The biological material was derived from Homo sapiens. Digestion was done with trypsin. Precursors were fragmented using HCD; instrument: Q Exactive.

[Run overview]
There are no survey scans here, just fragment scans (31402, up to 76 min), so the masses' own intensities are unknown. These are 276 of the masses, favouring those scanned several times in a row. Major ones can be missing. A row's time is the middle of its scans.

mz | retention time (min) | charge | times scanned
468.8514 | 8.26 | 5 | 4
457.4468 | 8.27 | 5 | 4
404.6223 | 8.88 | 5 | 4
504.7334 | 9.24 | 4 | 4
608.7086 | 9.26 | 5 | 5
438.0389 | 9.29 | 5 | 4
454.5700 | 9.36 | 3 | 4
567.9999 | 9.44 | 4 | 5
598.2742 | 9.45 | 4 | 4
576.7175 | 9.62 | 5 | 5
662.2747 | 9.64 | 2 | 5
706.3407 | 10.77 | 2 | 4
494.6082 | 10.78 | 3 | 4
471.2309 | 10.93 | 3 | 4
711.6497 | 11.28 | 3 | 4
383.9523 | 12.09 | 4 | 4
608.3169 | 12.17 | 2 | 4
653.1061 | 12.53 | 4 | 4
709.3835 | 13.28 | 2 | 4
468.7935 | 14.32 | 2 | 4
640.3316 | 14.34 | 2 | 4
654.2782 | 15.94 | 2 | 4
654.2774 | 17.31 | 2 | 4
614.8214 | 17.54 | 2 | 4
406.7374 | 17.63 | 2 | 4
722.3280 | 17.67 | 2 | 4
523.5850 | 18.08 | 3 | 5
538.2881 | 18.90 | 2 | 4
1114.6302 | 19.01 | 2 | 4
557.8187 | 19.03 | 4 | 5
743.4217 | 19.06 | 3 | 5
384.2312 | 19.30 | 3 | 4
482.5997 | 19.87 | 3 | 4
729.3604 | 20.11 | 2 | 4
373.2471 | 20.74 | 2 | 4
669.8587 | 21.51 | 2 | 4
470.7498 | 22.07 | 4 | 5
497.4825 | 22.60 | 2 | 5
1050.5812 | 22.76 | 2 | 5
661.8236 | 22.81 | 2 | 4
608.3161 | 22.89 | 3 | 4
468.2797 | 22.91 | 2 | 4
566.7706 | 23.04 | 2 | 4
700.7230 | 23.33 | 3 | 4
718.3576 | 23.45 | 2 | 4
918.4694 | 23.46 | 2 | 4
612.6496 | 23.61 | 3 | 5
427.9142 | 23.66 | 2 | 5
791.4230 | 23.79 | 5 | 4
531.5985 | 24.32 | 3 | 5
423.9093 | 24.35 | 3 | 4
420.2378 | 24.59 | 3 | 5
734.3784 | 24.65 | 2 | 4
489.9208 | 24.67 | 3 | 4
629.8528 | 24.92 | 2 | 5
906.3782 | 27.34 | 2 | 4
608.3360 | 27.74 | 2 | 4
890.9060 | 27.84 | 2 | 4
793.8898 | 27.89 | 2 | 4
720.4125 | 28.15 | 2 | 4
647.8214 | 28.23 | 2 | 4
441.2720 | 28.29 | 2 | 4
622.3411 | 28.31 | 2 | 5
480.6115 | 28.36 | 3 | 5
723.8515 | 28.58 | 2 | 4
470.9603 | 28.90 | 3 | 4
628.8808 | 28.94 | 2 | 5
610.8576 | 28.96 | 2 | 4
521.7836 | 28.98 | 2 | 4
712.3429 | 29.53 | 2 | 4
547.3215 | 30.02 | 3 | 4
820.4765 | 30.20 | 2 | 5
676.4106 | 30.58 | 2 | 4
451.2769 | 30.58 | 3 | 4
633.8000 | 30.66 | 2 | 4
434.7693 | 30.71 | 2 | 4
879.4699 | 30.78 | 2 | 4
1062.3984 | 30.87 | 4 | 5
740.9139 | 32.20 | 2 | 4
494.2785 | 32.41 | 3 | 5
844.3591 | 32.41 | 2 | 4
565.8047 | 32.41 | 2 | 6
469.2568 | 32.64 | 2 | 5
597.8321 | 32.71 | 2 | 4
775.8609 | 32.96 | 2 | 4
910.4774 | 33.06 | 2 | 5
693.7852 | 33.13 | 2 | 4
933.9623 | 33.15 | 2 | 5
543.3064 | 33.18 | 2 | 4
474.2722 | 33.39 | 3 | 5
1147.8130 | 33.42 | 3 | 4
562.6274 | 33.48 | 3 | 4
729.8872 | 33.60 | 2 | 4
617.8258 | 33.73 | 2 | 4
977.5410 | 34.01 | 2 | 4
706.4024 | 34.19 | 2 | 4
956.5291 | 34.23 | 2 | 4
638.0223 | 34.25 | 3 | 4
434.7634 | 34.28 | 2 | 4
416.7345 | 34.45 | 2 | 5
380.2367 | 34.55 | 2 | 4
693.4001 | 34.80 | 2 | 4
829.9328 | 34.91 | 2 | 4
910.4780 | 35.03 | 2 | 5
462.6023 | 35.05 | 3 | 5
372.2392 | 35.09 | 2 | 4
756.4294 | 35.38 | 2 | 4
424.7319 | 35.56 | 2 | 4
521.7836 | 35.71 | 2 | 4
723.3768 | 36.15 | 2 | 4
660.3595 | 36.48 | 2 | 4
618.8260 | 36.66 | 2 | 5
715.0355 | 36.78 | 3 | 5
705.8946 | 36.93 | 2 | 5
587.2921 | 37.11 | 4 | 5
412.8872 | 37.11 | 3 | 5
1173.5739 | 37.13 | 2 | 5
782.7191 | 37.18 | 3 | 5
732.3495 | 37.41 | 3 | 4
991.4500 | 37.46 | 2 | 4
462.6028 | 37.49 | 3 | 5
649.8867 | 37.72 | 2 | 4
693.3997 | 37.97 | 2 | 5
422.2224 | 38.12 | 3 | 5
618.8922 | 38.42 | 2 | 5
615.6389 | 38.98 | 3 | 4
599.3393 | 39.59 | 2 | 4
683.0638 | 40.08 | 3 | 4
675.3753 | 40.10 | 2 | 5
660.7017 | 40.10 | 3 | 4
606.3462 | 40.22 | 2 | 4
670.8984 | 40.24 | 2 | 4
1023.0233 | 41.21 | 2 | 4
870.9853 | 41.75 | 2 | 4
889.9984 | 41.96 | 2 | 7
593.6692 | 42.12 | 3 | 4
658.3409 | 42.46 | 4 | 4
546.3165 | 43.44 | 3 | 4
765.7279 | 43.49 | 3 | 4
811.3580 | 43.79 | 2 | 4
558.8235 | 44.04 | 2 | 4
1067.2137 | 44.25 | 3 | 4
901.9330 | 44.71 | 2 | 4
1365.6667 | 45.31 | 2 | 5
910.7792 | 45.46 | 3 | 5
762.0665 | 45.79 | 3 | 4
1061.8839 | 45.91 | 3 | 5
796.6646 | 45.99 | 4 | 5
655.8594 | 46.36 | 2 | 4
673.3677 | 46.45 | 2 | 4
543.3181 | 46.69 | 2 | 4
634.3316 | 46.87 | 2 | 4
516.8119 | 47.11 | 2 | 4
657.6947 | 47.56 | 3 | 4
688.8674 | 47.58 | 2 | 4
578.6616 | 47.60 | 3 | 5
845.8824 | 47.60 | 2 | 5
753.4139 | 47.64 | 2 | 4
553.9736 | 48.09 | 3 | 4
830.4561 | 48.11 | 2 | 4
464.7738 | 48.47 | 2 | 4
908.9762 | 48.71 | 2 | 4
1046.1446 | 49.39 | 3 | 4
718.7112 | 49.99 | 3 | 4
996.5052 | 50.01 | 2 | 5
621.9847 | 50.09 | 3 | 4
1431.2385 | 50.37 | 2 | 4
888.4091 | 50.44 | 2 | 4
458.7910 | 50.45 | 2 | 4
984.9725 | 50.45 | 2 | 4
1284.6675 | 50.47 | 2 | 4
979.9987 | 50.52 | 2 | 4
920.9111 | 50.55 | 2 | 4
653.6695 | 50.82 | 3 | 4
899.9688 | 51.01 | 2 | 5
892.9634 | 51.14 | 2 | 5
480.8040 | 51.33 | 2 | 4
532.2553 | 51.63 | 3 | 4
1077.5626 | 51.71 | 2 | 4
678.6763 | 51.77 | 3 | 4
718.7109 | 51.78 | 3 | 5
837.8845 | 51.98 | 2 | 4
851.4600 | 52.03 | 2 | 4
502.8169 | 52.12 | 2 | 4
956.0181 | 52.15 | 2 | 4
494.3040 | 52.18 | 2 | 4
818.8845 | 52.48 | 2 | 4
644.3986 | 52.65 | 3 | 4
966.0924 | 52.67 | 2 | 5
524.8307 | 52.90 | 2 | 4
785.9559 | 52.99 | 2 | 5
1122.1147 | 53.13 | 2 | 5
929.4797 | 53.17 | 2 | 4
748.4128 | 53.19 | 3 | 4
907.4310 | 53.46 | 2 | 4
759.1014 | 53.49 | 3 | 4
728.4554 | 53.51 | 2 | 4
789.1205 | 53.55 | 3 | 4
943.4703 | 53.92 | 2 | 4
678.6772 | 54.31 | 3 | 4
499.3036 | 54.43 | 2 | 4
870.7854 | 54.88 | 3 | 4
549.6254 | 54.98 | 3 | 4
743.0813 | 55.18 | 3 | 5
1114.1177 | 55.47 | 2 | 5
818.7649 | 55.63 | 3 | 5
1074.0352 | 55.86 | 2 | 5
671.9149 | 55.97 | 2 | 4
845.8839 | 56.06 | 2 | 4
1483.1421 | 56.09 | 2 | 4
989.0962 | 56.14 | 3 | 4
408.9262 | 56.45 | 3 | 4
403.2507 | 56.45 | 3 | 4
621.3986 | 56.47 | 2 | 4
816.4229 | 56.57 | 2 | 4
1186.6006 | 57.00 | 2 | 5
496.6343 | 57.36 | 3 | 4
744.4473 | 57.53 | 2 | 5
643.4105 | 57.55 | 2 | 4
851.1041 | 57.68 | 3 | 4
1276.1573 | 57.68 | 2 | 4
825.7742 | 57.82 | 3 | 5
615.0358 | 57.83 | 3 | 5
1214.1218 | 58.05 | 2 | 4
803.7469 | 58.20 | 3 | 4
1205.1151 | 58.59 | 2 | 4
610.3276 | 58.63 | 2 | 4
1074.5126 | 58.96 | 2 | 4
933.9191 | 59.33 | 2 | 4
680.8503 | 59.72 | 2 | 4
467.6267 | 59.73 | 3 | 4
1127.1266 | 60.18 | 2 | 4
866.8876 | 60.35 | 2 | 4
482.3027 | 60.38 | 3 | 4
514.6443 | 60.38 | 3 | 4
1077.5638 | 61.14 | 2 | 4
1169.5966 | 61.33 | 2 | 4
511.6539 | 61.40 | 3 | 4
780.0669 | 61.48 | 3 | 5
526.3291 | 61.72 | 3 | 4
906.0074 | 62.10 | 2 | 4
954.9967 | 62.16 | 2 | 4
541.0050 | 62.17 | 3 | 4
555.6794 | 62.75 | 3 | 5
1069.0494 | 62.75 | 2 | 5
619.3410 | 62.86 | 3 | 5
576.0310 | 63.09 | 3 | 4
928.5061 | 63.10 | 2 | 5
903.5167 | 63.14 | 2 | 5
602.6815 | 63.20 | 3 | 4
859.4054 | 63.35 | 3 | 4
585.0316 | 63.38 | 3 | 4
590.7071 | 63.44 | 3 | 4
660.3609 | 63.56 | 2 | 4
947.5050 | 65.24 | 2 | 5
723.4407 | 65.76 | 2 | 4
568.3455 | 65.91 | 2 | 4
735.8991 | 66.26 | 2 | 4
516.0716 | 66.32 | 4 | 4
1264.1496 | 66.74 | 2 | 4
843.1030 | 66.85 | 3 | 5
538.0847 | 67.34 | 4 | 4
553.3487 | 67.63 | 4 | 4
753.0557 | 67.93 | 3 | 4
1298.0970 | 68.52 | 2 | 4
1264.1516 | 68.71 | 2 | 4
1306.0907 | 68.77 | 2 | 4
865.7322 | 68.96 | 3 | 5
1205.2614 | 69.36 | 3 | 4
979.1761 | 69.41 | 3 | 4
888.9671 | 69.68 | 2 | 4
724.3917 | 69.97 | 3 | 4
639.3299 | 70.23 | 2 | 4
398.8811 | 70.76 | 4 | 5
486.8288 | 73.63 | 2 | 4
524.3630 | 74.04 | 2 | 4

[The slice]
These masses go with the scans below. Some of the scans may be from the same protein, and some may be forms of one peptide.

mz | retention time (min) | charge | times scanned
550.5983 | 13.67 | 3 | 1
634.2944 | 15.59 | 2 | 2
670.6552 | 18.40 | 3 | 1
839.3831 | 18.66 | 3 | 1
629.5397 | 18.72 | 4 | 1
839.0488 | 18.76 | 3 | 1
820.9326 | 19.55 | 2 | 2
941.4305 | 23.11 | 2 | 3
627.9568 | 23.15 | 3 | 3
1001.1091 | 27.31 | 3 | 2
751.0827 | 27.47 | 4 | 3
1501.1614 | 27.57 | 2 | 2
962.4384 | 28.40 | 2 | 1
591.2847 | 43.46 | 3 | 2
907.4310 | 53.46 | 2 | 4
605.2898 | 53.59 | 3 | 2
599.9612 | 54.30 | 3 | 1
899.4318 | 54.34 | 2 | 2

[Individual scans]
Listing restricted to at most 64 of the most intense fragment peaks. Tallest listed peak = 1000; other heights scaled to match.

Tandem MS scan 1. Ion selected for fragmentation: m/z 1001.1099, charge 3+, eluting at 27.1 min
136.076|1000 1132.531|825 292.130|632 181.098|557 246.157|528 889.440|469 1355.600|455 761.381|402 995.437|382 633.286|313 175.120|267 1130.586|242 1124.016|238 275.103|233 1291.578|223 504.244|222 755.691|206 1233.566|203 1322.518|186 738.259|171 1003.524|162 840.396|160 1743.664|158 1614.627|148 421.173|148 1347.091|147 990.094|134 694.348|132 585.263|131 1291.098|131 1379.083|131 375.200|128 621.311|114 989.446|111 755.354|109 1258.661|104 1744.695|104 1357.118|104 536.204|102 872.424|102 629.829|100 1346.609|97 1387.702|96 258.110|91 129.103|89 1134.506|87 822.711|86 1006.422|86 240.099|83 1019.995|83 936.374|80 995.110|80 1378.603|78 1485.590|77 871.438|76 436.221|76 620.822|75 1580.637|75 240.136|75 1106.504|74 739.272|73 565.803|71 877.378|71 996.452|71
Peak labels: immonium Y at 136.076, y18++ at 1132.531, b2 at 292.130, y2 at 246.157, y7 at 889.440, y22++ at 1355.600, y6 at 761.381, prec-NH3+++ at 995.437, y5 at 633.286, y1 at 175.120, y9 at 1130.586, y18-NH3++ at 1124.016, b2-NH3 at 275.103, y4 at 504.244, y20++ at 1233.566, b11 at 1322.518, b6 at 738.259, y13++ at 840.396, b14 at 1743.664, b13 at 1614.627, b3 at 421.173, y22-NH3++ at 1347.091, y11++ at 694.348, internal PERSD at 585.263, y3 at 375.200, y10-NH3++ at 621.311, y10 at 1258.661, b4 at 536.204, y7-NH3 at 872.424, y10++ at 629.829, y22-H2O++ at 1346.609, y11 at 1387.702, internal QE at 258.110, internal QE-H2O at 240.099, b15++ at 936.374, prec-H2O+++ at 995.110, b22++ at 1378.603, b12 at 1485.590, y7-H2O at 871.438, y7-H2O++ at 436.221, y10-H2O++ at 620.822, y9++ at 565.803
Leading candidate: YQEDSDPERSDYEEQQLQKEEEAR, 99%
Protein: RNA demethylase ALKBH5 (ALKBH5, Q6P6C2)

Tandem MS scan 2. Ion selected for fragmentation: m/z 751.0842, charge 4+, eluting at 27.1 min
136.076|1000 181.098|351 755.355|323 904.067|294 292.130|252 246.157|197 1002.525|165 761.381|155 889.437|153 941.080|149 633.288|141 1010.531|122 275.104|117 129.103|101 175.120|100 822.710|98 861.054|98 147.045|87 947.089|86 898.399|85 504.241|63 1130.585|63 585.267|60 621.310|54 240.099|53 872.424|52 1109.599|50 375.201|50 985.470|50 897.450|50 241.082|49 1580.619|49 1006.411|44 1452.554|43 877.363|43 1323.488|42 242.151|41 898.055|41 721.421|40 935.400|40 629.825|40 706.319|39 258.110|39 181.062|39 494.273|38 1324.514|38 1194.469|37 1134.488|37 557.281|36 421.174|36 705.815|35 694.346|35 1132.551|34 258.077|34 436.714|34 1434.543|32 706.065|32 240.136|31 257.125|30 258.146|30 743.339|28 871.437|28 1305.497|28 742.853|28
Same neutral mass as scan 1, in a different charge state and at about the same time. Shared peaks include that scan's y3, y4, y5, y6, y7, y9, y10++ and y11++.
Peak labels: immonium Y at 136.076, y18+++ at 755.355, y22+++ at 904.067, b2 at 292.130, y2 at 246.157, y8 at 1002.525, y6 at 761.381, y7 at 889.437, y5 at 633.288, b2-NH3 at 275.104, y1 at 175.120, y20+++ at 822.710, y21+++ at 861.054, y4 at 504.241, y9 at 1130.585, internal PERSD at 585.267, y10-NH3++ at 621.310, internal QE-H2O at 240.099, y3 at 375.201, internal QL at 242.151, y10++ at 629.825, internal QE at 258.110, y9-NH3++ at 557.281, b3 at 421.174, y11++ at 694.346, y7-NH3++ at 436.714, internal KE-H2O at 240.136, internal QQ at 257.125, internal KE at 258.146, y7-H2O at 871.437, b11-NH3 at 1305.497
Leading candidate: YQEDSDPERSDYEEQQLQKEEEAR, 99%
Protein: RNA demethylase ALKBH5 (ALKBH5, Q6P6C2)

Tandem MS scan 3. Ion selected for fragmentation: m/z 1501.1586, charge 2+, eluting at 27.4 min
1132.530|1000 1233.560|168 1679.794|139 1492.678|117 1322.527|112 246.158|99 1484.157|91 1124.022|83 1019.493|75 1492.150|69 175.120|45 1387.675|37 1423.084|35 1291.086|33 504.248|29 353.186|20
The same neutral mass as scan 2, in a different charge state and at about the same time. Recurring here: that scan's y1, y2 and y4.
Peak labels: y18++ at 1132.530, y20++ at 1233.560, y13 at 1679.794, b11 at 1322.527, y2 at 246.158, y18-NH3++ at 1124.022, y16++ at 1019.493, prec-H2O++ at 1492.150, y1 at 175.120, y11 at 1387.675, y21++ at 1291.086, y4 at 504.248
Leading candidate: YQEDSDPERSDYEEQQLQKEEEAR, 90%
Protein: RNA demethylase ALKBH5 (ALKBH5, Q6P6C2)

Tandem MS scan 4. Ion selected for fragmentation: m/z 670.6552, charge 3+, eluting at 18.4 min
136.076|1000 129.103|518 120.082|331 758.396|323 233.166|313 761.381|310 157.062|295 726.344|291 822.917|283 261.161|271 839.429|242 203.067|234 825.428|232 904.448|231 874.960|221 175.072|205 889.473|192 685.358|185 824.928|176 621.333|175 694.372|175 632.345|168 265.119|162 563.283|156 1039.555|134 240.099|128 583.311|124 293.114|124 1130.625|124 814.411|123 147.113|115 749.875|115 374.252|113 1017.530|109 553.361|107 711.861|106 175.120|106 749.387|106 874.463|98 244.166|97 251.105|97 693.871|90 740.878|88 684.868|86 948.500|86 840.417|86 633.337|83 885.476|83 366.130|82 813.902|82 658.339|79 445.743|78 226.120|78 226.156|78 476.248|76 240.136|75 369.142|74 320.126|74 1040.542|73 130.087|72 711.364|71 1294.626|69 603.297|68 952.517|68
Peak labels: immonium Y at 136.076, y1-H2O at 129.103, y12++ at 758.396, y6 at 761.381, y13++ at 822.917, b2 at 203.067, y14++ at 904.448, a2 at 175.072, y7 at 889.473, y11-NH3++ at 685.358, y10-NH3++ at 621.333, y5 at 632.345, internal YE-CO at 265.119, internal YE at 293.114, y9 at 1130.625, y13-NH3++ at 814.411, y1 at 147.113, y12-NH3++ at 749.875, y3 at 374.252, y8 at 1017.530, y12-H2O++ at 749.387, y11++ at 693.871, y11-H2O++ at 684.868, b3 at 366.130, y13-H2O++ at 813.902, y1-NH3 at 130.087, y14+++ at 603.297
Leading candidate: SDYEEQQLQKEEEARK, 99%
Protein: RNA demethylase ALKBH5 (ALKBH5, Q6P6C2)

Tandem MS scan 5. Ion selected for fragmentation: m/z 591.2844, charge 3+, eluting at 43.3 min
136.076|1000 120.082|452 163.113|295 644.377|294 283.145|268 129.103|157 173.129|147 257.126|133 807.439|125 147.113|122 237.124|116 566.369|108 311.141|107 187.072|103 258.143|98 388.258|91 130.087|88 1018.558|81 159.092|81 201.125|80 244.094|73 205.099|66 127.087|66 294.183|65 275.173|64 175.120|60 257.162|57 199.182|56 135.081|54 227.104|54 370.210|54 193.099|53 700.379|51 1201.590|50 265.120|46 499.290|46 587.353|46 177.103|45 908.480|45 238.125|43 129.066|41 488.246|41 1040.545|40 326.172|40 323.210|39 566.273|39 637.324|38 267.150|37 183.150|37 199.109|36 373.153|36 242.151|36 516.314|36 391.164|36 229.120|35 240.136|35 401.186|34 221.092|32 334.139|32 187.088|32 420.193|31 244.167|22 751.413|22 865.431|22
Peak labels: immonium Y at 136.076, immonium F at 120.082, y6 at 644.377, a2 at 283.145, y1-H2O at 129.103, internal GAQ at 257.126, y7 at 807.439, y1 at 147.113, internal YT-CO at 237.124, b2 at 311.141, internal GE at 187.072, y2-NH3 at 258.143, y3 at 388.258, y1-NH3 at 130.087, internal GEG at 244.094, internal FG at 205.099, y5++ at 294.183, y2 at 275.173, y2-H2O at 257.162, internal QLQ at 370.210, internal GY-CO at 193.099, internal YT at 265.120, y4-NH3 at 499.290, y5 at 587.353, internal FG-CO at 177.103, y8 at 908.480, internal GA at 129.066, internal QL at 242.151, y4 at 516.314, internal FGEG at 391.164, internal GY at 221.092, internal FGE at 334.139, internal YGAQ at 420.193
Leading candidate: YFFGEGYTYGAQLQK, 99%
Protein: RNA demethylase ALKBH5 (ALKBH5, Q6P6C2)

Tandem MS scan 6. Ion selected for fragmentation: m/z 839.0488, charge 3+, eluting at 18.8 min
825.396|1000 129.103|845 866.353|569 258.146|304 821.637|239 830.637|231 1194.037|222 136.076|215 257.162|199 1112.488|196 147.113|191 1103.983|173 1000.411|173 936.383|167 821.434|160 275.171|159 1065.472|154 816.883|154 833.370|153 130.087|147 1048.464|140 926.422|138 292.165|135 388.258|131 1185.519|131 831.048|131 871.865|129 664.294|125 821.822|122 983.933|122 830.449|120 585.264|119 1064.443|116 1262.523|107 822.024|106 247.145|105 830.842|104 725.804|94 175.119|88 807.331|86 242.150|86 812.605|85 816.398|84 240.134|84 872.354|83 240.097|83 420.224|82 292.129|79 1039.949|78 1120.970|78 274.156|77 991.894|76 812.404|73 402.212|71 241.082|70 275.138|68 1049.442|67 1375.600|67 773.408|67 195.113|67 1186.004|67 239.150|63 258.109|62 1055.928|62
Peak labels: y13++ at 825.396, y1-H2O at 129.103, b7 at 866.353, y2-NH3 at 258.146, y19++ at 1194.037, immonium Y at 136.076, y2-H2O at 257.162, y18++ at 1112.488, y1 at 147.113, y18-NH3++ at 1103.983, b16++ at 1000.411, b15++ at 936.383, y2 at 275.171, y13-NH3++ at 816.883, prec-NH3+++ at 833.370, y1-NH3 at 130.087, y17++ at 1048.464, y15++ at 926.422, b2 at 292.165, y3 at 388.258, y19-NH3++ at 1185.519, b14++ at 871.865, b5 at 664.294, y16++ at 983.933, internal PERSD at 585.264, b17++ at 1064.443, b12++ at 725.804, b13++ at 807.331, internal QL at 242.150, y13-H2O++ at 816.398, internal QE-H2O at 240.097, b3 at 420.224, internal YQ at 292.129, y17-NH3++ at 1039.949, b18++ at 1120.970, b2-H2O at 274.156, b16-NH3++ at 991.894, b3-H2O at 402.212, b4++ at 275.138, y6 at 773.408, internal QE at 258.109, b17-NH3++ at 1055.928
Leading candidate: KYQEDSDPERSDYEEQQLQK, 99%
Protein: RNA demethylase ALKBH5 (ALKBH5, Q6P6C2)

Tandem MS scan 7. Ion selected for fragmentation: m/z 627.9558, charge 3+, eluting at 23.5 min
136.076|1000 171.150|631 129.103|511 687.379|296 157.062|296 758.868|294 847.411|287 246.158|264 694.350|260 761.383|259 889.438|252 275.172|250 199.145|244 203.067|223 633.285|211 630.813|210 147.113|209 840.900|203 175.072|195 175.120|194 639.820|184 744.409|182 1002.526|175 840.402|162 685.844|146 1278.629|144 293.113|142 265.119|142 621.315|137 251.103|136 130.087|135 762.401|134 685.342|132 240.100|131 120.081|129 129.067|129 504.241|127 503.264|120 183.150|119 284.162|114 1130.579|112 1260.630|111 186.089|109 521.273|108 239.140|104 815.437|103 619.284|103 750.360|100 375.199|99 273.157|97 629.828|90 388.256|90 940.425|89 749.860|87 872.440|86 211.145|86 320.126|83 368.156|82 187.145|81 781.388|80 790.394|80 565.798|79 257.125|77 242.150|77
Against scan 4, this peptide measures about 128.10 Da lighter. Recurring here: that scan's b2. Shifted by that mass: scan 4's y3 to 246.158 (y2 here), y5 to 504.241 (y4 here), y6 to 633.285 (y5 here), y7 to 761.383 (y6 here), y8 to 889.438 (y7 here).
Peak labels: immonium Y at 136.076, y12++ at 758.868, y2 at 246.158, y11++ at 694.350, y6 at 761.383, y7 at 889.438, b2 at 203.067, y5 at 633.285, y13++ isotope at 840.900, a2 at 175.072, y1 at 175.120, y8 at 1002.526, y13++ at 840.402, y11-NH3++ at 685.844, internal YE at 293.113, internal YE-CO at 265.119, y10-NH3++ at 621.315, y11-H2O++ at 685.342, y4 at 504.241, y9 at 1130.579, y12-NH3++ at 750.360, y3 at 375.199, y10++ at 629.828, y12-H2O++ at 749.860, y9++ at 565.798, internal QQ at 257.125, internal QL at 242.150
Leading candidate: SDYEEQQLQKEEEAR, 99%
Protein: RNA demethylase ALKBH5 (ALKBH5, Q6P6C2)

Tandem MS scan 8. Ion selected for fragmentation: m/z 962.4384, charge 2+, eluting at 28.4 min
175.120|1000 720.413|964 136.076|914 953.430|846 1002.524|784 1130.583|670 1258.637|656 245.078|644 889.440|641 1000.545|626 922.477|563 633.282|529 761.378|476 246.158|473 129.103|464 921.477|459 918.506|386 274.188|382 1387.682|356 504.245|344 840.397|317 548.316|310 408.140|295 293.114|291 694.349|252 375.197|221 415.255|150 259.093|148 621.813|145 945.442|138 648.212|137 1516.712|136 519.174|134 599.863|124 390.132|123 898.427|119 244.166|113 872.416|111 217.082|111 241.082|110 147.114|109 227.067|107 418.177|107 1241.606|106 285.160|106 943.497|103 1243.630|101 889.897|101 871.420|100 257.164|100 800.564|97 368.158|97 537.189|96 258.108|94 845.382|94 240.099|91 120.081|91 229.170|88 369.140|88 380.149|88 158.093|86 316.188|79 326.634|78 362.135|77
Against scan 7, this peptide measures about 42.02 Da heavier. Shared peaks include that scan's y4, y5, y6, y7, y8, y9, y11++ and y13++. Moved by the same mass: scan 7's b2 to 245.078.
Peak labels: y1 at 175.120, immonium Y at 136.076, prec-H2O++ at 953.430, y8 at 1002.524, y9 at 1130.583, y10 at 1258.637, b2 at 245.078, y7 at 889.440, y5 at 633.282, y6 at 761.378, y2 at 246.158, y11 at 1387.682, y4 at 504.245, y13++ at 840.397, b3 at 408.140, internal YE at 293.114, y11++ at 694.349, y3 at 375.197, internal EE at 259.093, b5-H2O at 648.212, y12 at 1516.712, b4-H2O at 519.174, b3-H2O at 390.132, y7-NH3 at 872.416, a2 at 217.082, internal EE-H2O at 241.082, b2-H2O at 227.067, y10-NH3 at 1241.606, y7-H2O at 871.420, b4 at 537.189, internal EQ at 258.108, internal EQ-H2O at 240.099, a3 at 380.149, y1-NH3 at 158.093
Leading candidate: (+42.01)-SDYEEQQLQKEEEAR, 75%; something else, 25%
Protein: RNA demethylase ALKBH5 (ALKBH5, Q6P6C2), if the peptide is right

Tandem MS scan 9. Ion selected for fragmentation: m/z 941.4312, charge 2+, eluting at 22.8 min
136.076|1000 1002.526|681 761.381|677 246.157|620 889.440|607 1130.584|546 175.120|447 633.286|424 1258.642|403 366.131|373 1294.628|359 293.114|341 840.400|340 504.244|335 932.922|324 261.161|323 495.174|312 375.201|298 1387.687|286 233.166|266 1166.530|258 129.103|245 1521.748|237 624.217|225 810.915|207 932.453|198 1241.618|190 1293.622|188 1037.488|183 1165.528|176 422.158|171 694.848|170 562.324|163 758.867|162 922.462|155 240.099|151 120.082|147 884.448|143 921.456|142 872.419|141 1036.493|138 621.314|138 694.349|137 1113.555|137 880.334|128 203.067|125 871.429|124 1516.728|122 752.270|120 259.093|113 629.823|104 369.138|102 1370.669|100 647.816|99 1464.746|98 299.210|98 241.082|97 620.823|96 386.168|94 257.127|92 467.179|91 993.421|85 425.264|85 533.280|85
The same neutral mass as scan 7, in a different charge state. The peaks in common include that scan's y6, y7, y8, y9, y10++, y11++, y12++ and y13++.
Peak labels: immonium Y at 136.076, y8 at 1002.526, y6 at 761.381, y2 at 246.157, y7 at 889.440, y9 at 1130.584, y1 at 175.120, y5 at 633.286, y10 at 1258.642, b3 at 366.131, internal YE at 293.114, y13++ at 840.400, y4 at 504.244, prec-NH3++ at 932.922, b4 at 495.174, y3 at 375.201, y11 at 1387.687, b5 at 624.217, y10-NH3 at 1241.618, internal YEE at 422.158, y11++ isotope at 694.848, y12++ at 758.867, y7-NH3 at 872.419, y10-NH3++ at 621.314, y11++ at 694.349, y9-NH3 at 1113.555, b7 at 880.334, b2 at 203.067, y7-H2O at 871.429, y12 at 1516.728, b6 at 752.270, internal EE at 259.093, y10++ at 629.823, y11-NH3 at 1370.669, internal EE-H2O at 241.082, y10-H2O++ at 620.823, internal EQQ at 386.168, internal QQ at 257.127, a4 at 467.179, b8 at 993.421
Leading candidate: SDYEEQQLQKEEEAR, 99%
Protein: RNA demethylase ALKBH5 (ALKBH5, Q6P6C2)
Looks chimeric with: IFVGGIKEDTEEHHLR/2 at m/z 940.49, with b2 at 261.161, y3 at 425.264, y4 at 562.324, y7 at 921.456, y9 at 1165.528, y10 at 1293.622

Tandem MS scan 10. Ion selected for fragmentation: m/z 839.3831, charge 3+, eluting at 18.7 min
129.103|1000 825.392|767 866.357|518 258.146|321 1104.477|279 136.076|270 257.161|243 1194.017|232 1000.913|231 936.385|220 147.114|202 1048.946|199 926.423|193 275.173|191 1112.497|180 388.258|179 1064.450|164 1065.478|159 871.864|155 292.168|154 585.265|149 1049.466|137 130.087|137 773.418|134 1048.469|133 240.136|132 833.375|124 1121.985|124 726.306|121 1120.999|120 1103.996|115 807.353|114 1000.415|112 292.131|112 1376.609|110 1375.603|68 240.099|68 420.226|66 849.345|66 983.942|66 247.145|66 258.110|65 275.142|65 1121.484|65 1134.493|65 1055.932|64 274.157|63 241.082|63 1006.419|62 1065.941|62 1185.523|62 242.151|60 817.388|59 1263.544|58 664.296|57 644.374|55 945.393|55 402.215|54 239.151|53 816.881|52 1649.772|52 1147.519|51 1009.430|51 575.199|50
Peak labels: y1-H2O at 129.103, y13++ at 825.392, b7 at 866.357, y2-NH3 at 258.146, immonium Y at 136.076, y2-H2O at 257.161, y19++ at 1194.017, b16++ isotope at 1000.913, b15++ at 936.385, y1 at 147.114, y15++ at 926.423, y2 at 275.173, y18++ at 1112.497, y3 at 388.258, b17++ at 1064.450, b14++ at 871.864, b2 at 292.168, internal PERSD at 585.265, y1-NH3 at 130.087, y6 at 773.418, y17++ at 1048.469, prec-NH3+++ at 833.375, b18++ at 1120.999, b13++ at 807.353, b16++ at 1000.415, internal YQ at 292.131, internal QE-H2O at 240.099, b3 at 420.226, y16++ at 983.942, internal QE at 258.110, b4++ at 275.142, b17-NH3++ at 1055.932, b2-H2O at 274.157, y19-NH3++ at 1185.523, internal QL at 242.151, y13-NH3++ isotope at 817.388, b5 at 664.296, y5 at 644.374, b8-H2O at 945.393, b3-H2O at 402.215, y13-NH3++ at 816.881, y13 at 1649.772
Leading candidate: KYQEDSDPERSDYEEQQLQK isolated at M+1, 99%
Protein: RNA demethylase ALKBH5 (ALKBH5, Q6P6C2)

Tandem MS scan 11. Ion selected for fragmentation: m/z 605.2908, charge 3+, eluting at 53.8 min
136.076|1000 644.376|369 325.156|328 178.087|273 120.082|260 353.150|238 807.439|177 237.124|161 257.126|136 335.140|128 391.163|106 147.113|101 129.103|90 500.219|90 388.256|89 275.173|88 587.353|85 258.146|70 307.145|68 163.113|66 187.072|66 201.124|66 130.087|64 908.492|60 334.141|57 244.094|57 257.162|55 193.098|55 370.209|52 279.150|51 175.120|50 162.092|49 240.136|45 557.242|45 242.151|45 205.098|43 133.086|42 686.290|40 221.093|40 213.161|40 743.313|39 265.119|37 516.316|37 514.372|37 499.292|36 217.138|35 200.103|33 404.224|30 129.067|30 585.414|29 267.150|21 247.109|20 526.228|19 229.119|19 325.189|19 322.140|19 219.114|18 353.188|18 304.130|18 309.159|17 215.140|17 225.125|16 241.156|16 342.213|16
Against scan 5, the neutral mass is about 42.02 Da heavier. The peaks in common include that scan's y1, y2, y3, y4, y5, y6, y7 and y8.
Peak labels: immonium Y at 136.076, y6 at 644.376, a2 at 325.156, a1 at 178.087, immonium F at 120.082, b2 at 353.150, y7 at 807.439, internal YT-CO at 237.124, internal GAQ at 257.126, b2-H2O at 335.140, internal FGEG at 391.163, y1 at 147.113, y1-H2O at 129.103, b3 at 500.219, y3 at 388.256, y2 at 275.173, y5 at 587.353, y2-NH3 at 258.146, internal GE at 187.072, y1-NH3 at 130.087, y8 at 908.492, internal FGE at 334.141, internal GEG at 244.094, y2-H2O at 257.162, internal GY-CO at 193.098, internal QLQ at 370.209, b4 at 557.242, internal QL at 242.151, internal FG at 205.098, b5 at 686.290, internal GY at 221.093, b6 at 743.313, internal YT at 265.119, y4 at 516.316, y4-NH3 at 499.292, internal AQ at 200.103, y7++ at 404.224, internal GA at 129.067, internal YT-H2O at 247.109, internal GYT at 322.140, internal GYT-H2O at 304.130
Leading candidate: (+42.01)-YFFGEGYTYGAQLQK, 85%; something else, 15%
Protein: RNA demethylase ALKBH5 (ALKBH5, Q6P6C2)

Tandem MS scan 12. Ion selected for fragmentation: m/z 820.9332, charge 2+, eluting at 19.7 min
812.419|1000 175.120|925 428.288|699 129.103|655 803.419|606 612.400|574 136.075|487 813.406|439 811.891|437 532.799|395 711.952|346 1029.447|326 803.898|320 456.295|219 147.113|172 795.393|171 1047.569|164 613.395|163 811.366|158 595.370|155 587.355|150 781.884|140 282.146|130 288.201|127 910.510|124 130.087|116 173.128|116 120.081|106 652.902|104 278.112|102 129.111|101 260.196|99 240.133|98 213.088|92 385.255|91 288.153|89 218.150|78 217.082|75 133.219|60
Peak labels: prec-NH3++ at 812.419, y1 at 175.120, y5 at 612.400, immonium Y at 136.075, y9++ at 532.799, b9 at 1029.447, y4 at 456.295, y9-NH3 at 1047.569, y5-NH3 at 595.370, y2 at 288.201, y8-NH3 at 910.510, internal YN at 278.112, y3 at 385.255
Leading candidate: GLYNEHTVDRAPLR, 90%
Protein: RNA demethylase ALKBH5 (ALKBH5, Q6P6C2)

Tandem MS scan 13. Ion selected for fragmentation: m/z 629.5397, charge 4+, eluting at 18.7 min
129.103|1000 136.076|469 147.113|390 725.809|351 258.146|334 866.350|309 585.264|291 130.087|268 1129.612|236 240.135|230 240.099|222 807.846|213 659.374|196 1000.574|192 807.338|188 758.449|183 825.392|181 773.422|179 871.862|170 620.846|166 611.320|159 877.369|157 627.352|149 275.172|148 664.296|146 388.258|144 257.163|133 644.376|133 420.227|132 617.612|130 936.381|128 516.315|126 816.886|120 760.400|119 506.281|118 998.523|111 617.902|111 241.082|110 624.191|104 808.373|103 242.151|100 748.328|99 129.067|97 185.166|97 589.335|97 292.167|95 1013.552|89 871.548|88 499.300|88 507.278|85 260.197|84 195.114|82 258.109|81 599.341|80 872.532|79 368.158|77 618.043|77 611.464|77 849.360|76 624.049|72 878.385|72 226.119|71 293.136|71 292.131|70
The same neutral mass as scan 6, in a different charge state and at about the same time. The peaks in common include that scan's b13++, b14++, b15++, y1, y2, y3, y6 and y13++.
Peak labels: y1-H2O at 129.103, immonium Y at 136.076, y1 at 147.113, b12++ at 725.809, y2-NH3 at 258.146, b7 at 866.350, internal PERSD at 585.264, y1-NH3 at 130.087, internal QE-H2O at 240.099, b13++ isotope at 807.846, b13++ at 807.338, y13++ at 825.392, y6 at 773.422, b14++ at 871.862, y5-NH3 at 627.352, y2 at 275.172, b5 at 664.296, y3 at 388.258, y2-H2O at 257.163, y5 at 644.376, b3 at 420.227, b15++ at 936.381, y4 at 516.315, y13-NH3++ at 816.886, internal QL at 242.151, internal PERSDY at 748.328, b2 at 292.167, internal QE at 258.109, internal YQ at 292.131
Leading candidate: KYQEDSDPERSDYEEQQLQK, 99%
Protein: RNA demethylase ALKBH5 (ALKBH5, Q6P6C2)

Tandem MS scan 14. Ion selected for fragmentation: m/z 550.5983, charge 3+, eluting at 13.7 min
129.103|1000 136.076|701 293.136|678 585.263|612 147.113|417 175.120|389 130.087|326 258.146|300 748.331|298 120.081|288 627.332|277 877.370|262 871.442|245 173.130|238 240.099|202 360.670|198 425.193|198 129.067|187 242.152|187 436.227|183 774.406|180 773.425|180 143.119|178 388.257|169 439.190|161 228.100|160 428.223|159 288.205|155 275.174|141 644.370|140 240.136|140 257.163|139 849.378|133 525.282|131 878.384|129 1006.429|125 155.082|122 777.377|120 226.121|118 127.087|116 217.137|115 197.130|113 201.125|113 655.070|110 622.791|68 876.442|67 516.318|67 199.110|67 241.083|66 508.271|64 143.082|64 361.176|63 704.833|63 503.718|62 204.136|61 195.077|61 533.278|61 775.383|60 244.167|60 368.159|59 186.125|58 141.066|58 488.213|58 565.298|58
Relative to scan 6, this peptide measures about 865.35 Da lighter. The peaks in common include scan 6's y1, y2, y3 and y6. Moved by the same mass, divided by the ion's charge: that scan's b12++ to 293.136 (b5++ here), b14++ to 439.190 (b7++ here), b15++ to 503.718 (b8++ here).
Peak labels: y1-H2O at 129.103, immonium Y at 136.076, b5++ at 293.136, b5 at 585.263, y1 at 147.113, y1-NH3 at 130.087, y2-NH3 at 258.146, b6 at 748.331, b7 at 877.370, y6 at 773.425, y3 at 388.257, b7++ at 439.190, y2 at 275.174, y5 at 644.370, y2-H2O at 257.163, a7 at 849.378, b8 at 1006.429, y4 at 516.318, a2 at 199.110, b8++ at 503.718, internal ERSD at 488.213
Leading candidate: PERSDYEEQQLQK, 99%
Protein: RNA demethylase ALKBH5 (ALKBH5, Q6P6C2)

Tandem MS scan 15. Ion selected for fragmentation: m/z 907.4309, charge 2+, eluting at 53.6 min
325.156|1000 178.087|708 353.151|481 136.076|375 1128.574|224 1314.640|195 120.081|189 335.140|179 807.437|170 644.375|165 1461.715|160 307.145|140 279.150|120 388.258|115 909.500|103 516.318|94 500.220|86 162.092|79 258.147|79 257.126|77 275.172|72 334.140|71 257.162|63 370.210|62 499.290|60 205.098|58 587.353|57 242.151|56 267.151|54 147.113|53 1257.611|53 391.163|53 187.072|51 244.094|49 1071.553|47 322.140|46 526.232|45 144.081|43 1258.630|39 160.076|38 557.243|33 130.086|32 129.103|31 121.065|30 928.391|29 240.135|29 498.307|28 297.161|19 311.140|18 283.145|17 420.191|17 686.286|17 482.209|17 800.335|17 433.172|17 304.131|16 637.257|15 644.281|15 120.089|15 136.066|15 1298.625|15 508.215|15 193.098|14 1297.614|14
The same neutral mass as scan 11, in a different charge state and at about the same time. The peaks in common include scan 11's b5, y1, y2, y3, y4, y5, y6 and y7.
Peak labels: a2 at 325.156, a1 at 178.087, b2 at 353.151, immonium Y at 136.076, y10 at 1128.574, y12 at 1314.640, immonium F at 120.081, b2-H2O at 335.140, y7 at 807.437, y6 at 644.375, y13 at 1461.715, y3 at 388.258, y4 at 516.318, b3 at 500.220, y2-NH3 at 258.147, internal GAQ at 257.126, y2 at 275.172, internal FGE at 334.140, y2-H2O at 257.162, internal QLQ at 370.210, y4-NH3 at 499.290, internal FG at 205.098, y5 at 587.353, internal QL at 242.151, y1 at 147.113, y11 at 1257.611, internal FGEG at 391.163, internal GE at 187.072, internal GEG at 244.094, y9 at 1071.553, internal GYT at 322.140, b4 at 557.243, y1-NH3 at 130.086, y1-H2O at 129.103, y4-H2O at 498.307, internal YGAQ at 420.191, b5 at 686.286, b3-H2O at 482.209, internal GYT-H2O at 304.131, y12-NH3 isotope at 1298.625, y12-NH3 at 1297.614
Leading candidate: (+42.01)-YFFGEGYTYGAQLQK, 75%; something else, 25%
Protein: RNA demethylase ALKBH5 (ALKBH5, Q6P6C2), if the peptide is right

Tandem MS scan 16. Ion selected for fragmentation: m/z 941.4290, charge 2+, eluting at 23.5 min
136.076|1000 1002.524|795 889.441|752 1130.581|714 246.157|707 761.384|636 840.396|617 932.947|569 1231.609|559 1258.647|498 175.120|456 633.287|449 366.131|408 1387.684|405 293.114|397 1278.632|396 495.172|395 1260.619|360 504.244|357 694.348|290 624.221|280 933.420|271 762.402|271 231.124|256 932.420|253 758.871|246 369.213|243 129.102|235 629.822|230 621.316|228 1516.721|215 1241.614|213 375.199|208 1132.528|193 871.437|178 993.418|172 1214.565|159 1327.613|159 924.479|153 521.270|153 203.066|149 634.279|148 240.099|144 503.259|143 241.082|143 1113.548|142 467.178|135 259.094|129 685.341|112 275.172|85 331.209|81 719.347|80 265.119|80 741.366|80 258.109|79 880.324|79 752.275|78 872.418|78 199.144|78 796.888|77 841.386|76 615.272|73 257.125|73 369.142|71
The same neutral mass as scan 7, at another charge and at about the same time. The peaks in common include that scan's y6, y7, y8, y9, y10++, y11++, y12++ and y13++.
Peak labels: immonium Y at 136.076, y8 at 1002.524, y7 at 889.441, y9 at 1130.581, y2 at 246.157, y6 at 761.384, y13++ at 840.396, y10 at 1258.647, y1 at 175.120, y5 at 633.287, b3 at 366.131, y11 at 1387.684, internal YE at 293.114, b4 at 495.172, y4 at 504.244, y11++ at 694.348, b5 at 624.221, prec-H2O++ at 932.420, y12++ at 758.871, y10++ at 629.822, y10-NH3++ at 621.316, y12 at 1516.721, y10-NH3 at 1241.614, y3 at 375.199, y7-H2O at 871.437, b8 at 993.418, b2 at 203.066, internal EQ-H2O at 240.099, internal EE-H2O at 241.082, y9-NH3 at 1113.548, a4 at 467.178, internal EE at 259.094, y11-H2O++ at 685.341, internal YE-CO at 265.119, internal EQ at 258.109, b7 at 880.324, b6 at 752.275, y7-NH3 at 872.418, y5-H2O at 615.272, internal QQ at 257.125
Leading candidate: SDYEEQQLQKEEEAR, 99%
Protein: RNA demethylase ALKBH5 (ALKBH5, Q6P6C2)

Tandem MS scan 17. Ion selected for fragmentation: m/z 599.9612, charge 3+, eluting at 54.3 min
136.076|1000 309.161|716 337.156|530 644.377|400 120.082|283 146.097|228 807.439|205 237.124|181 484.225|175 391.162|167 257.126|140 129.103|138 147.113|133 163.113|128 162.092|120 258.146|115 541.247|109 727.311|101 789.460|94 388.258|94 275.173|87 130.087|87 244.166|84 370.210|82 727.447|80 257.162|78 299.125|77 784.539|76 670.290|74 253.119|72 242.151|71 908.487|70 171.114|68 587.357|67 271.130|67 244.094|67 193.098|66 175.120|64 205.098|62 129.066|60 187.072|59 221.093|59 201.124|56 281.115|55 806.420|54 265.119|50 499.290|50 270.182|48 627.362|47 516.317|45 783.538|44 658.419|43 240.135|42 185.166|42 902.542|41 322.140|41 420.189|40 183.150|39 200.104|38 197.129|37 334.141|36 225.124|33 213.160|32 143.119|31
Compared with scan 5, this peptide measures about 26.03 Da heavier. Shared peaks include that scan's y1, y2, y3, y4, y5, y6, y7 and y8.
Peak labels: immonium Y at 136.076, a2 at 309.161, b2 at 337.156, y6 at 644.377, immonium F at 120.082, y7 at 807.439, internal YT-CO at 237.124, b3 at 484.225, internal FGEG at 391.162, internal GAQ at 257.126, y1-H2O at 129.103, y1 at 147.113, a1 at 162.092, y2-NH3 at 258.146, b4 at 541.247, b6 at 727.311, y3 at 388.258, y2 at 275.173, y1-NH3 at 130.087, internal QLQ at 370.210, y2-H2O at 257.162, b5 at 670.290, internal QL at 242.151, y8 at 908.487, y5 at 587.357, internal GEG at 244.094, internal GY-CO at 193.098, internal FG at 205.098, internal GA at 129.066, internal GE at 187.072, internal GY at 221.093, internal YT at 265.119, y4-NH3 at 499.290, y4 at 516.317, internal GYT at 322.140, internal YGAQ at 420.189, internal AQ at 200.104, internal FGE at 334.141
Leading candidate: (+26.02)-YFFGEGYTYGAQLQK, 85%; something else, 15%
Protein: RNA demethylase ALKBH5 (ALKBH5, Q6P6C2)

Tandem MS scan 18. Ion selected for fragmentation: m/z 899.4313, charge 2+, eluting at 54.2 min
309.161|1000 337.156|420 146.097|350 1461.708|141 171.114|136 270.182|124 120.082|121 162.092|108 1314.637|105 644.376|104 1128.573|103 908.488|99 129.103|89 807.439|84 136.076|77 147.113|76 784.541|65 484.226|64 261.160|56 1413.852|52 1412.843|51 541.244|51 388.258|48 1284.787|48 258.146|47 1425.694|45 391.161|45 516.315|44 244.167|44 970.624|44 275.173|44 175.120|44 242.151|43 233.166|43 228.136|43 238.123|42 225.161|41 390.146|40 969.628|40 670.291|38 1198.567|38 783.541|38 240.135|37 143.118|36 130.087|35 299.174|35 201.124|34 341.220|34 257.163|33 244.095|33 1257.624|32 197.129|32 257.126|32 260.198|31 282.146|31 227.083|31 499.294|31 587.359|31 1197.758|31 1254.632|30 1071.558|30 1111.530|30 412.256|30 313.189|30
Same neutral mass as scan 17, at another charge and at about the same time. Recurring here: scan 17's y1, y2, y3, y4, y5, y6, y7 and y8.
Peak labels: a2 at 309.161, b2 at 337.156, y13 at 1461.708, immonium F at 120.082, a1 at 162.092, y12 at 1314.637, y6 at 644.376, y10 at 1128.573, y8 at 908.488, y1-H2O at 129.103, y7 at 807.439, immonium Y at 136.076, y1 at 147.113, b3 at 484.226, b4 at 541.244, y3 at 388.258, y2-NH3 at 258.146, internal FGEG at 391.161, y4 at 516.315, y2 at 275.173, internal QL at 242.151, b5 at 670.291, y1-NH3 at 130.087, y2-H2O at 257.163, internal GEG at 244.095, y11 at 1257.624, internal GAQ at 257.126, y4-NH3 at 499.294, y5 at 587.359, y9 at 1071.558, internal AQL at 313.189
Leading candidate: (+26.02)-YFFGEGYTYGAQLQK, 85%; something else, 15%
Protein: RNA demethylase ALKBH5 (ALKBH5, Q6P6C2)

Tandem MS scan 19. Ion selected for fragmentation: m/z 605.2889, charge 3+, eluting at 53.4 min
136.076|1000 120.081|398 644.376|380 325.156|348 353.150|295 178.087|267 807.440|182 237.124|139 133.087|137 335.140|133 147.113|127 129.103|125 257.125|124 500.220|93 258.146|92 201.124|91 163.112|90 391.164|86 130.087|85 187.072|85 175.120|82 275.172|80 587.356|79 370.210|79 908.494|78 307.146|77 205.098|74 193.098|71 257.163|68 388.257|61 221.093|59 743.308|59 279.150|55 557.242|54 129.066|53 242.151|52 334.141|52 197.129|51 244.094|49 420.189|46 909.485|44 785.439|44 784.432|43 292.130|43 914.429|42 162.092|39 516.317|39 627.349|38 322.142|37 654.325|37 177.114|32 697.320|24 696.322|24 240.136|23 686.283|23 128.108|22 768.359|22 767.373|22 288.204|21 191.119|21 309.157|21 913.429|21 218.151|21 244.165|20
Same precursor as scan 11 and at about the same time. Shared peaks include that scan's y1, y2, y3, y4, y5, y6, y7 and y8.
Peak labels: immonium Y at 136.076, immonium F at 120.081, y6 at 644.376, a2 at 325.156, b2 at 353.150, a1 at 178.087, y7 at 807.440, b2-H2O at 335.140, y1 at 147.113, y1-H2O at 129.103, internal GAQ at 257.125, b3 at 500.220, y2-NH3 at 258.146, internal FGEG at 391.164, y1-NH3 at 130.087, internal GE at 187.072, y2 at 275.172, y5 at 587.356, internal QLQ at 370.210, y8 at 908.494, internal FG at 205.098, internal GY-CO at 193.098, y2-H2O at 257.163, y3 at 388.257, internal GY at 221.093, b6 at 743.308, b4 at 557.242, internal GA at 129.066, internal QL at 242.151, internal FGE at 334.141, internal GEG at 244.094, internal YGAQ at 420.189, internal YGA at 292.130, y4 at 516.317, y6-NH3 at 627.349, internal GYT at 322.142, b5 at 686.283
Leading candidate: (+42.01)-YFFGEGYTYGAQLQK, 85%; something else, 15%
Protein: RNA demethylase ALKBH5 (ALKBH5, Q6P6C2)

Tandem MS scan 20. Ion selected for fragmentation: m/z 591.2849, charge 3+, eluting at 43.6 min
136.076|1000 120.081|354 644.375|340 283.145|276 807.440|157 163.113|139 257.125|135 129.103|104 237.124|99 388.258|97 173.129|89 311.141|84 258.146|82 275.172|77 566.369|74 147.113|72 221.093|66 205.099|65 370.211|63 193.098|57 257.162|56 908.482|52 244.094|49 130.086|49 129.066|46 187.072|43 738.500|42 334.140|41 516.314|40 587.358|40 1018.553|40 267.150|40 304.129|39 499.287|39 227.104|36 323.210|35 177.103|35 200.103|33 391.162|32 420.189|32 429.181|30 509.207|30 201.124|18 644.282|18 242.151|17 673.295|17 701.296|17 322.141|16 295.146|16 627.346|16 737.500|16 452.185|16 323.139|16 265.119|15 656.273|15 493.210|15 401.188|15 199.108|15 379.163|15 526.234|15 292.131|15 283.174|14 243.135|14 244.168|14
The same precursor as scan 5 and at about the same time. The peaks in common include scan 5's y1, y2, y3, y4, y5, y6, y7 and y8.
Peak labels: immonium Y at 136.076, immonium F at 120.081, y6 at 644.375, a2 at 283.145, y7 at 807.440, internal GAQ at 257.125, y1-H2O at 129.103, internal YT-CO at 237.124, y3 at 388.258, b2 at 311.141, y2-NH3 at 258.146, y2 at 275.172, y1 at 147.113, internal GY at 221.093, internal FG at 205.099, internal QLQ at 370.211, internal GY-CO at 193.098, y2-H2O at 257.162, y8 at 908.482, internal GEG at 244.094, y1-NH3 at 130.086, internal GA at 129.066, internal GE at 187.072, internal FGE at 334.140, y4 at 516.314, y5 at 587.358, internal FF-CO at 267.150, internal GYT-H2O at 304.129, y4-NH3 at 499.287, internal FG-CO at 177.103, internal AQ at 200.103, internal FGEG at 391.162, internal YGAQ at 420.189, b5 at 644.282, internal QL at 242.151, b6 at 701.296, internal GYT at 322.141, internal FF at 295.146, y6-NH3 at 627.346, internal YT at 265.119, internal YGA at 292.131
Leading candidate: YFFGEGYTYGAQLQK, 99%
Protein: RNA demethylase ALKBH5 (ALKBH5, Q6P6C2)

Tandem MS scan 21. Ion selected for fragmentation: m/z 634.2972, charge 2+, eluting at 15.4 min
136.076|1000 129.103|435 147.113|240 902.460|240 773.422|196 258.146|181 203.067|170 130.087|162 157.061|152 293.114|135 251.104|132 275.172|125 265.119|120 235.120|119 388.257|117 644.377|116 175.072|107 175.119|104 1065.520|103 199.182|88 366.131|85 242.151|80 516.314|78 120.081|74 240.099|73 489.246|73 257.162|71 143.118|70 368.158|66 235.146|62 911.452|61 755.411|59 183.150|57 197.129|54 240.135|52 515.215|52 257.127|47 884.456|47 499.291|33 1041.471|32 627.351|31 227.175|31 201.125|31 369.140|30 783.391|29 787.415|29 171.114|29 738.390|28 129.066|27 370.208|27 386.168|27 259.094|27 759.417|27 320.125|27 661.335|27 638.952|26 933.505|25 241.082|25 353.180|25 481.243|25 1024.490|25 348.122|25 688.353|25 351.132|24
Against scan 14, the neutral mass is about 382.19 Da lighter. Recurring here: that scan's y1, y2, y3, y4, y5 and y6. Shifted by that mass: that scan's b5 to 203.067 (b2 here), b6 to 366.131 (b3 here).
Peak labels: immonium Y at 136.076, y1-H2O at 129.103, y1 at 147.113, y7 at 902.460, y6 at 773.422, y2-NH3 at 258.146, b2 at 203.067, y1-NH3 at 130.087, internal YE at 293.114, y2 at 275.172, internal YE-CO at 265.119, y3 at 388.257, y5 at 644.377, a2 at 175.072, y8 at 1065.520, b3 at 366.131, internal QL at 242.151, y4 at 516.314, y2-H2O at 257.162, internal EQQ-H2O at 368.158, y6-H2O at 755.411, internal EEQQ at 515.215, internal QQ at 257.127, y7-H2O at 884.456, y4-NH3 at 499.291, y5-NH3 at 627.351, internal QQL at 370.208, internal EQQ at 386.168, internal EE at 259.094, internal EE-H2O at 241.082, b3-H2O at 348.122
Leading candidate: SDYEEQQLQK, 99%
Protein: RNA demethylase ALKBH5 (ALKBH5, Q6P6C2)

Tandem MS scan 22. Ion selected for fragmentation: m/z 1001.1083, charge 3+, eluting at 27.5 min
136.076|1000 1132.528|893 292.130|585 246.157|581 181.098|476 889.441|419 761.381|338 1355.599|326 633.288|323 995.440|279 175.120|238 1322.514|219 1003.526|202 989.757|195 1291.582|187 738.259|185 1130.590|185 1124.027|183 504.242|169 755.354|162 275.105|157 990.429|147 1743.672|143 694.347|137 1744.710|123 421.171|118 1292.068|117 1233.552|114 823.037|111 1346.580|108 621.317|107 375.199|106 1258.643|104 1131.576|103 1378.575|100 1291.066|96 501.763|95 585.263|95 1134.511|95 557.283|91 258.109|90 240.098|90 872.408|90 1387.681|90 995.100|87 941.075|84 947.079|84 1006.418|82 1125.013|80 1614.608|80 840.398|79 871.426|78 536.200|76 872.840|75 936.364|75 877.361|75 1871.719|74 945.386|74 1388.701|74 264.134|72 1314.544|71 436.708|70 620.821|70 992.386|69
The same neutral mass as scan 3, at another charge and at about the same time. Shared peaks include that scan's b11, y1, y2, y4, y11, y18++, y20++ and y21++.
Peak labels: immonium Y at 136.076, y18++ at 1132.528, b2 at 292.130, y2 at 246.157, y7 at 889.441, y6 at 761.381, y22++ at 1355.599, y5 at 633.288, prec-NH3+++ at 995.440, y1 at 175.120, b11 at 1322.514, b6 at 738.259, y9 at 1130.590, y18-NH3++ at 1124.027, y4 at 504.242, b2-NH3 at 275.105, b14 at 1743.672, y11++ at 694.347, b3 at 421.171, y20++ at 1233.552, y22-H2O++ at 1346.580, y10-NH3++ at 621.317, y3 at 375.199, y10 at 1258.643, b22++ at 1378.575, y21++ at 1291.066, y8++ at 501.763, internal PERSD at 585.263, y9-NH3++ at 557.283, internal QE at 258.109, internal QE-H2O at 240.098, y7-NH3 at 872.408, y11 at 1387.681, prec-H2O+++ at 995.100, b13 at 1614.608, y13++ at 840.398, y7-H2O at 871.426, b4 at 536.200, b15++ at 936.364, b15 at 1871.719, a2 at 264.134, y7-NH3++ at 436.708, y10-H2O++ at 620.821
Leading candidate: YQEDSDPERSDYEEQQLQKEEEAR, 99%
Protein: RNA demethylase ALKBH5 (ALKBH5, Q6P6C2)

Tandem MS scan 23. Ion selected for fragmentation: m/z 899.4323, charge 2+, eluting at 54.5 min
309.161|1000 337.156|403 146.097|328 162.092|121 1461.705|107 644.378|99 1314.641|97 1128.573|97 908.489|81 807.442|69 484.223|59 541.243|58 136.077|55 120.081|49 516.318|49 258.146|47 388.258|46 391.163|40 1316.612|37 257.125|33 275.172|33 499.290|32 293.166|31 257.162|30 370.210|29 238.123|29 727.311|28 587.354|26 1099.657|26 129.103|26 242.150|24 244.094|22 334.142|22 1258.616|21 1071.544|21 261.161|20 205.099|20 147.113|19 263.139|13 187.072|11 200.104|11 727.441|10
The same precursor as scan 18 and at about the same time. Recurring here: that scan's y5, y6, y7, y8, y9, y10, y12 and y13.
Peak labels: a2 at 309.161, b2 at 337.156, a1 at 162.092, y13 at 1461.705, y6 at 644.378, y12 at 1314.641, y10 at 1128.573, y8 at 908.489, y7 at 807.442, b3 at 484.223, b4 at 541.243, immonium Y at 136.077, immonium F at 120.081, y4 at 516.318, y2-NH3 at 258.146, y3 at 388.258, internal FGEG at 391.163, internal GAQ at 257.125, y2 at 275.172, y4-NH3 at 499.290, y2-H2O at 257.162, internal QLQ at 370.210, b6 at 727.311, y5 at 587.354, y1-H2O at 129.103, internal QL at 242.150, internal GEG at 244.094, internal FGE at 334.142, y9 at 1071.544, internal FG at 205.099, y1 at 147.113, internal GE at 187.072, internal AQ at 200.104
Leading candidate: (+26.02)-YFFGEGYTYGAQLQK, 85%; something else, 15%
Protein: RNA demethylase ALKBH5 (ALKBH5, Q6P6C2)

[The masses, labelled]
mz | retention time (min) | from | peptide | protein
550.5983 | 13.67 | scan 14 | PERSDYEEQQLQK | ALKBH5
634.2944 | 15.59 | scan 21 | SDYEEQQLQK | ALKBH5
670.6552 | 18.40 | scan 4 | SDYEEQQLQKEEEARK | ALKBH5
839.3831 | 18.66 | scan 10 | KYQEDSDPERSDYEEQQLQK isolated at M+1 | ALKBH5
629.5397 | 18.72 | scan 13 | KYQEDSDPERSDYEEQQLQK | ALKBH5
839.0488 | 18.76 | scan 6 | KYQEDSDPERSDYEEQQLQK | ALKBH5
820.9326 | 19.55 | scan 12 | GLYNEHTVDRAPLR | ALKBH5
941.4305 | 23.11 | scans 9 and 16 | SDYEEQQLQKEEEAR | ALKBH5
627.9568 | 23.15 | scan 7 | SDYEEQQLQKEEEAR | ALKBH5
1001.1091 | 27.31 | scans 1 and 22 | YQEDSDPERSDYEEQQLQKEEEAR | ALKBH5
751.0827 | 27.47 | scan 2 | YQEDSDPERSDYEEQQLQKEEEAR | ALKBH5
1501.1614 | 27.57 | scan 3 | YQEDSDPERSDYEEQQLQKEEEAR | ALKBH5
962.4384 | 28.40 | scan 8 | (+42.01)-SDYEEQQLQKEEEAR (uncertain) | ALKBH5, if the peptide is right
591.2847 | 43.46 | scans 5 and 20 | YFFGEGYTYGAQLQK | ALKBH5
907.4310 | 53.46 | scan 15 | (+42.01)-YFFGEGYTYGAQLQK (uncertain) | ALKBH5, if the peptide is right
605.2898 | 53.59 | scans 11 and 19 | (+42.01)-YFFGEGYTYGAQLQK | ALKBH5
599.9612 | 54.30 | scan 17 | (+26.02)-YFFGEGYTYGAQLQK | ALKBH5
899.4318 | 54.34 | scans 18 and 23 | (+26.02)-YFFGEGYTYGAQLQK | ALKBH5

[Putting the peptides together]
- Scans 1, 2, 3, 4, 5, 6, 7, 9, 10, 11, 12, 13, 14, 16, 17, 18, 19, 20, 21, 22 and 23: 8 peptides of RNA demethylase ALKBH5 (ALKBH5, Q6P6C2). These scans cover residues 59-84, 117-130 and 133-147 of its 394 residues. Scans 8 and 15 may belong here too.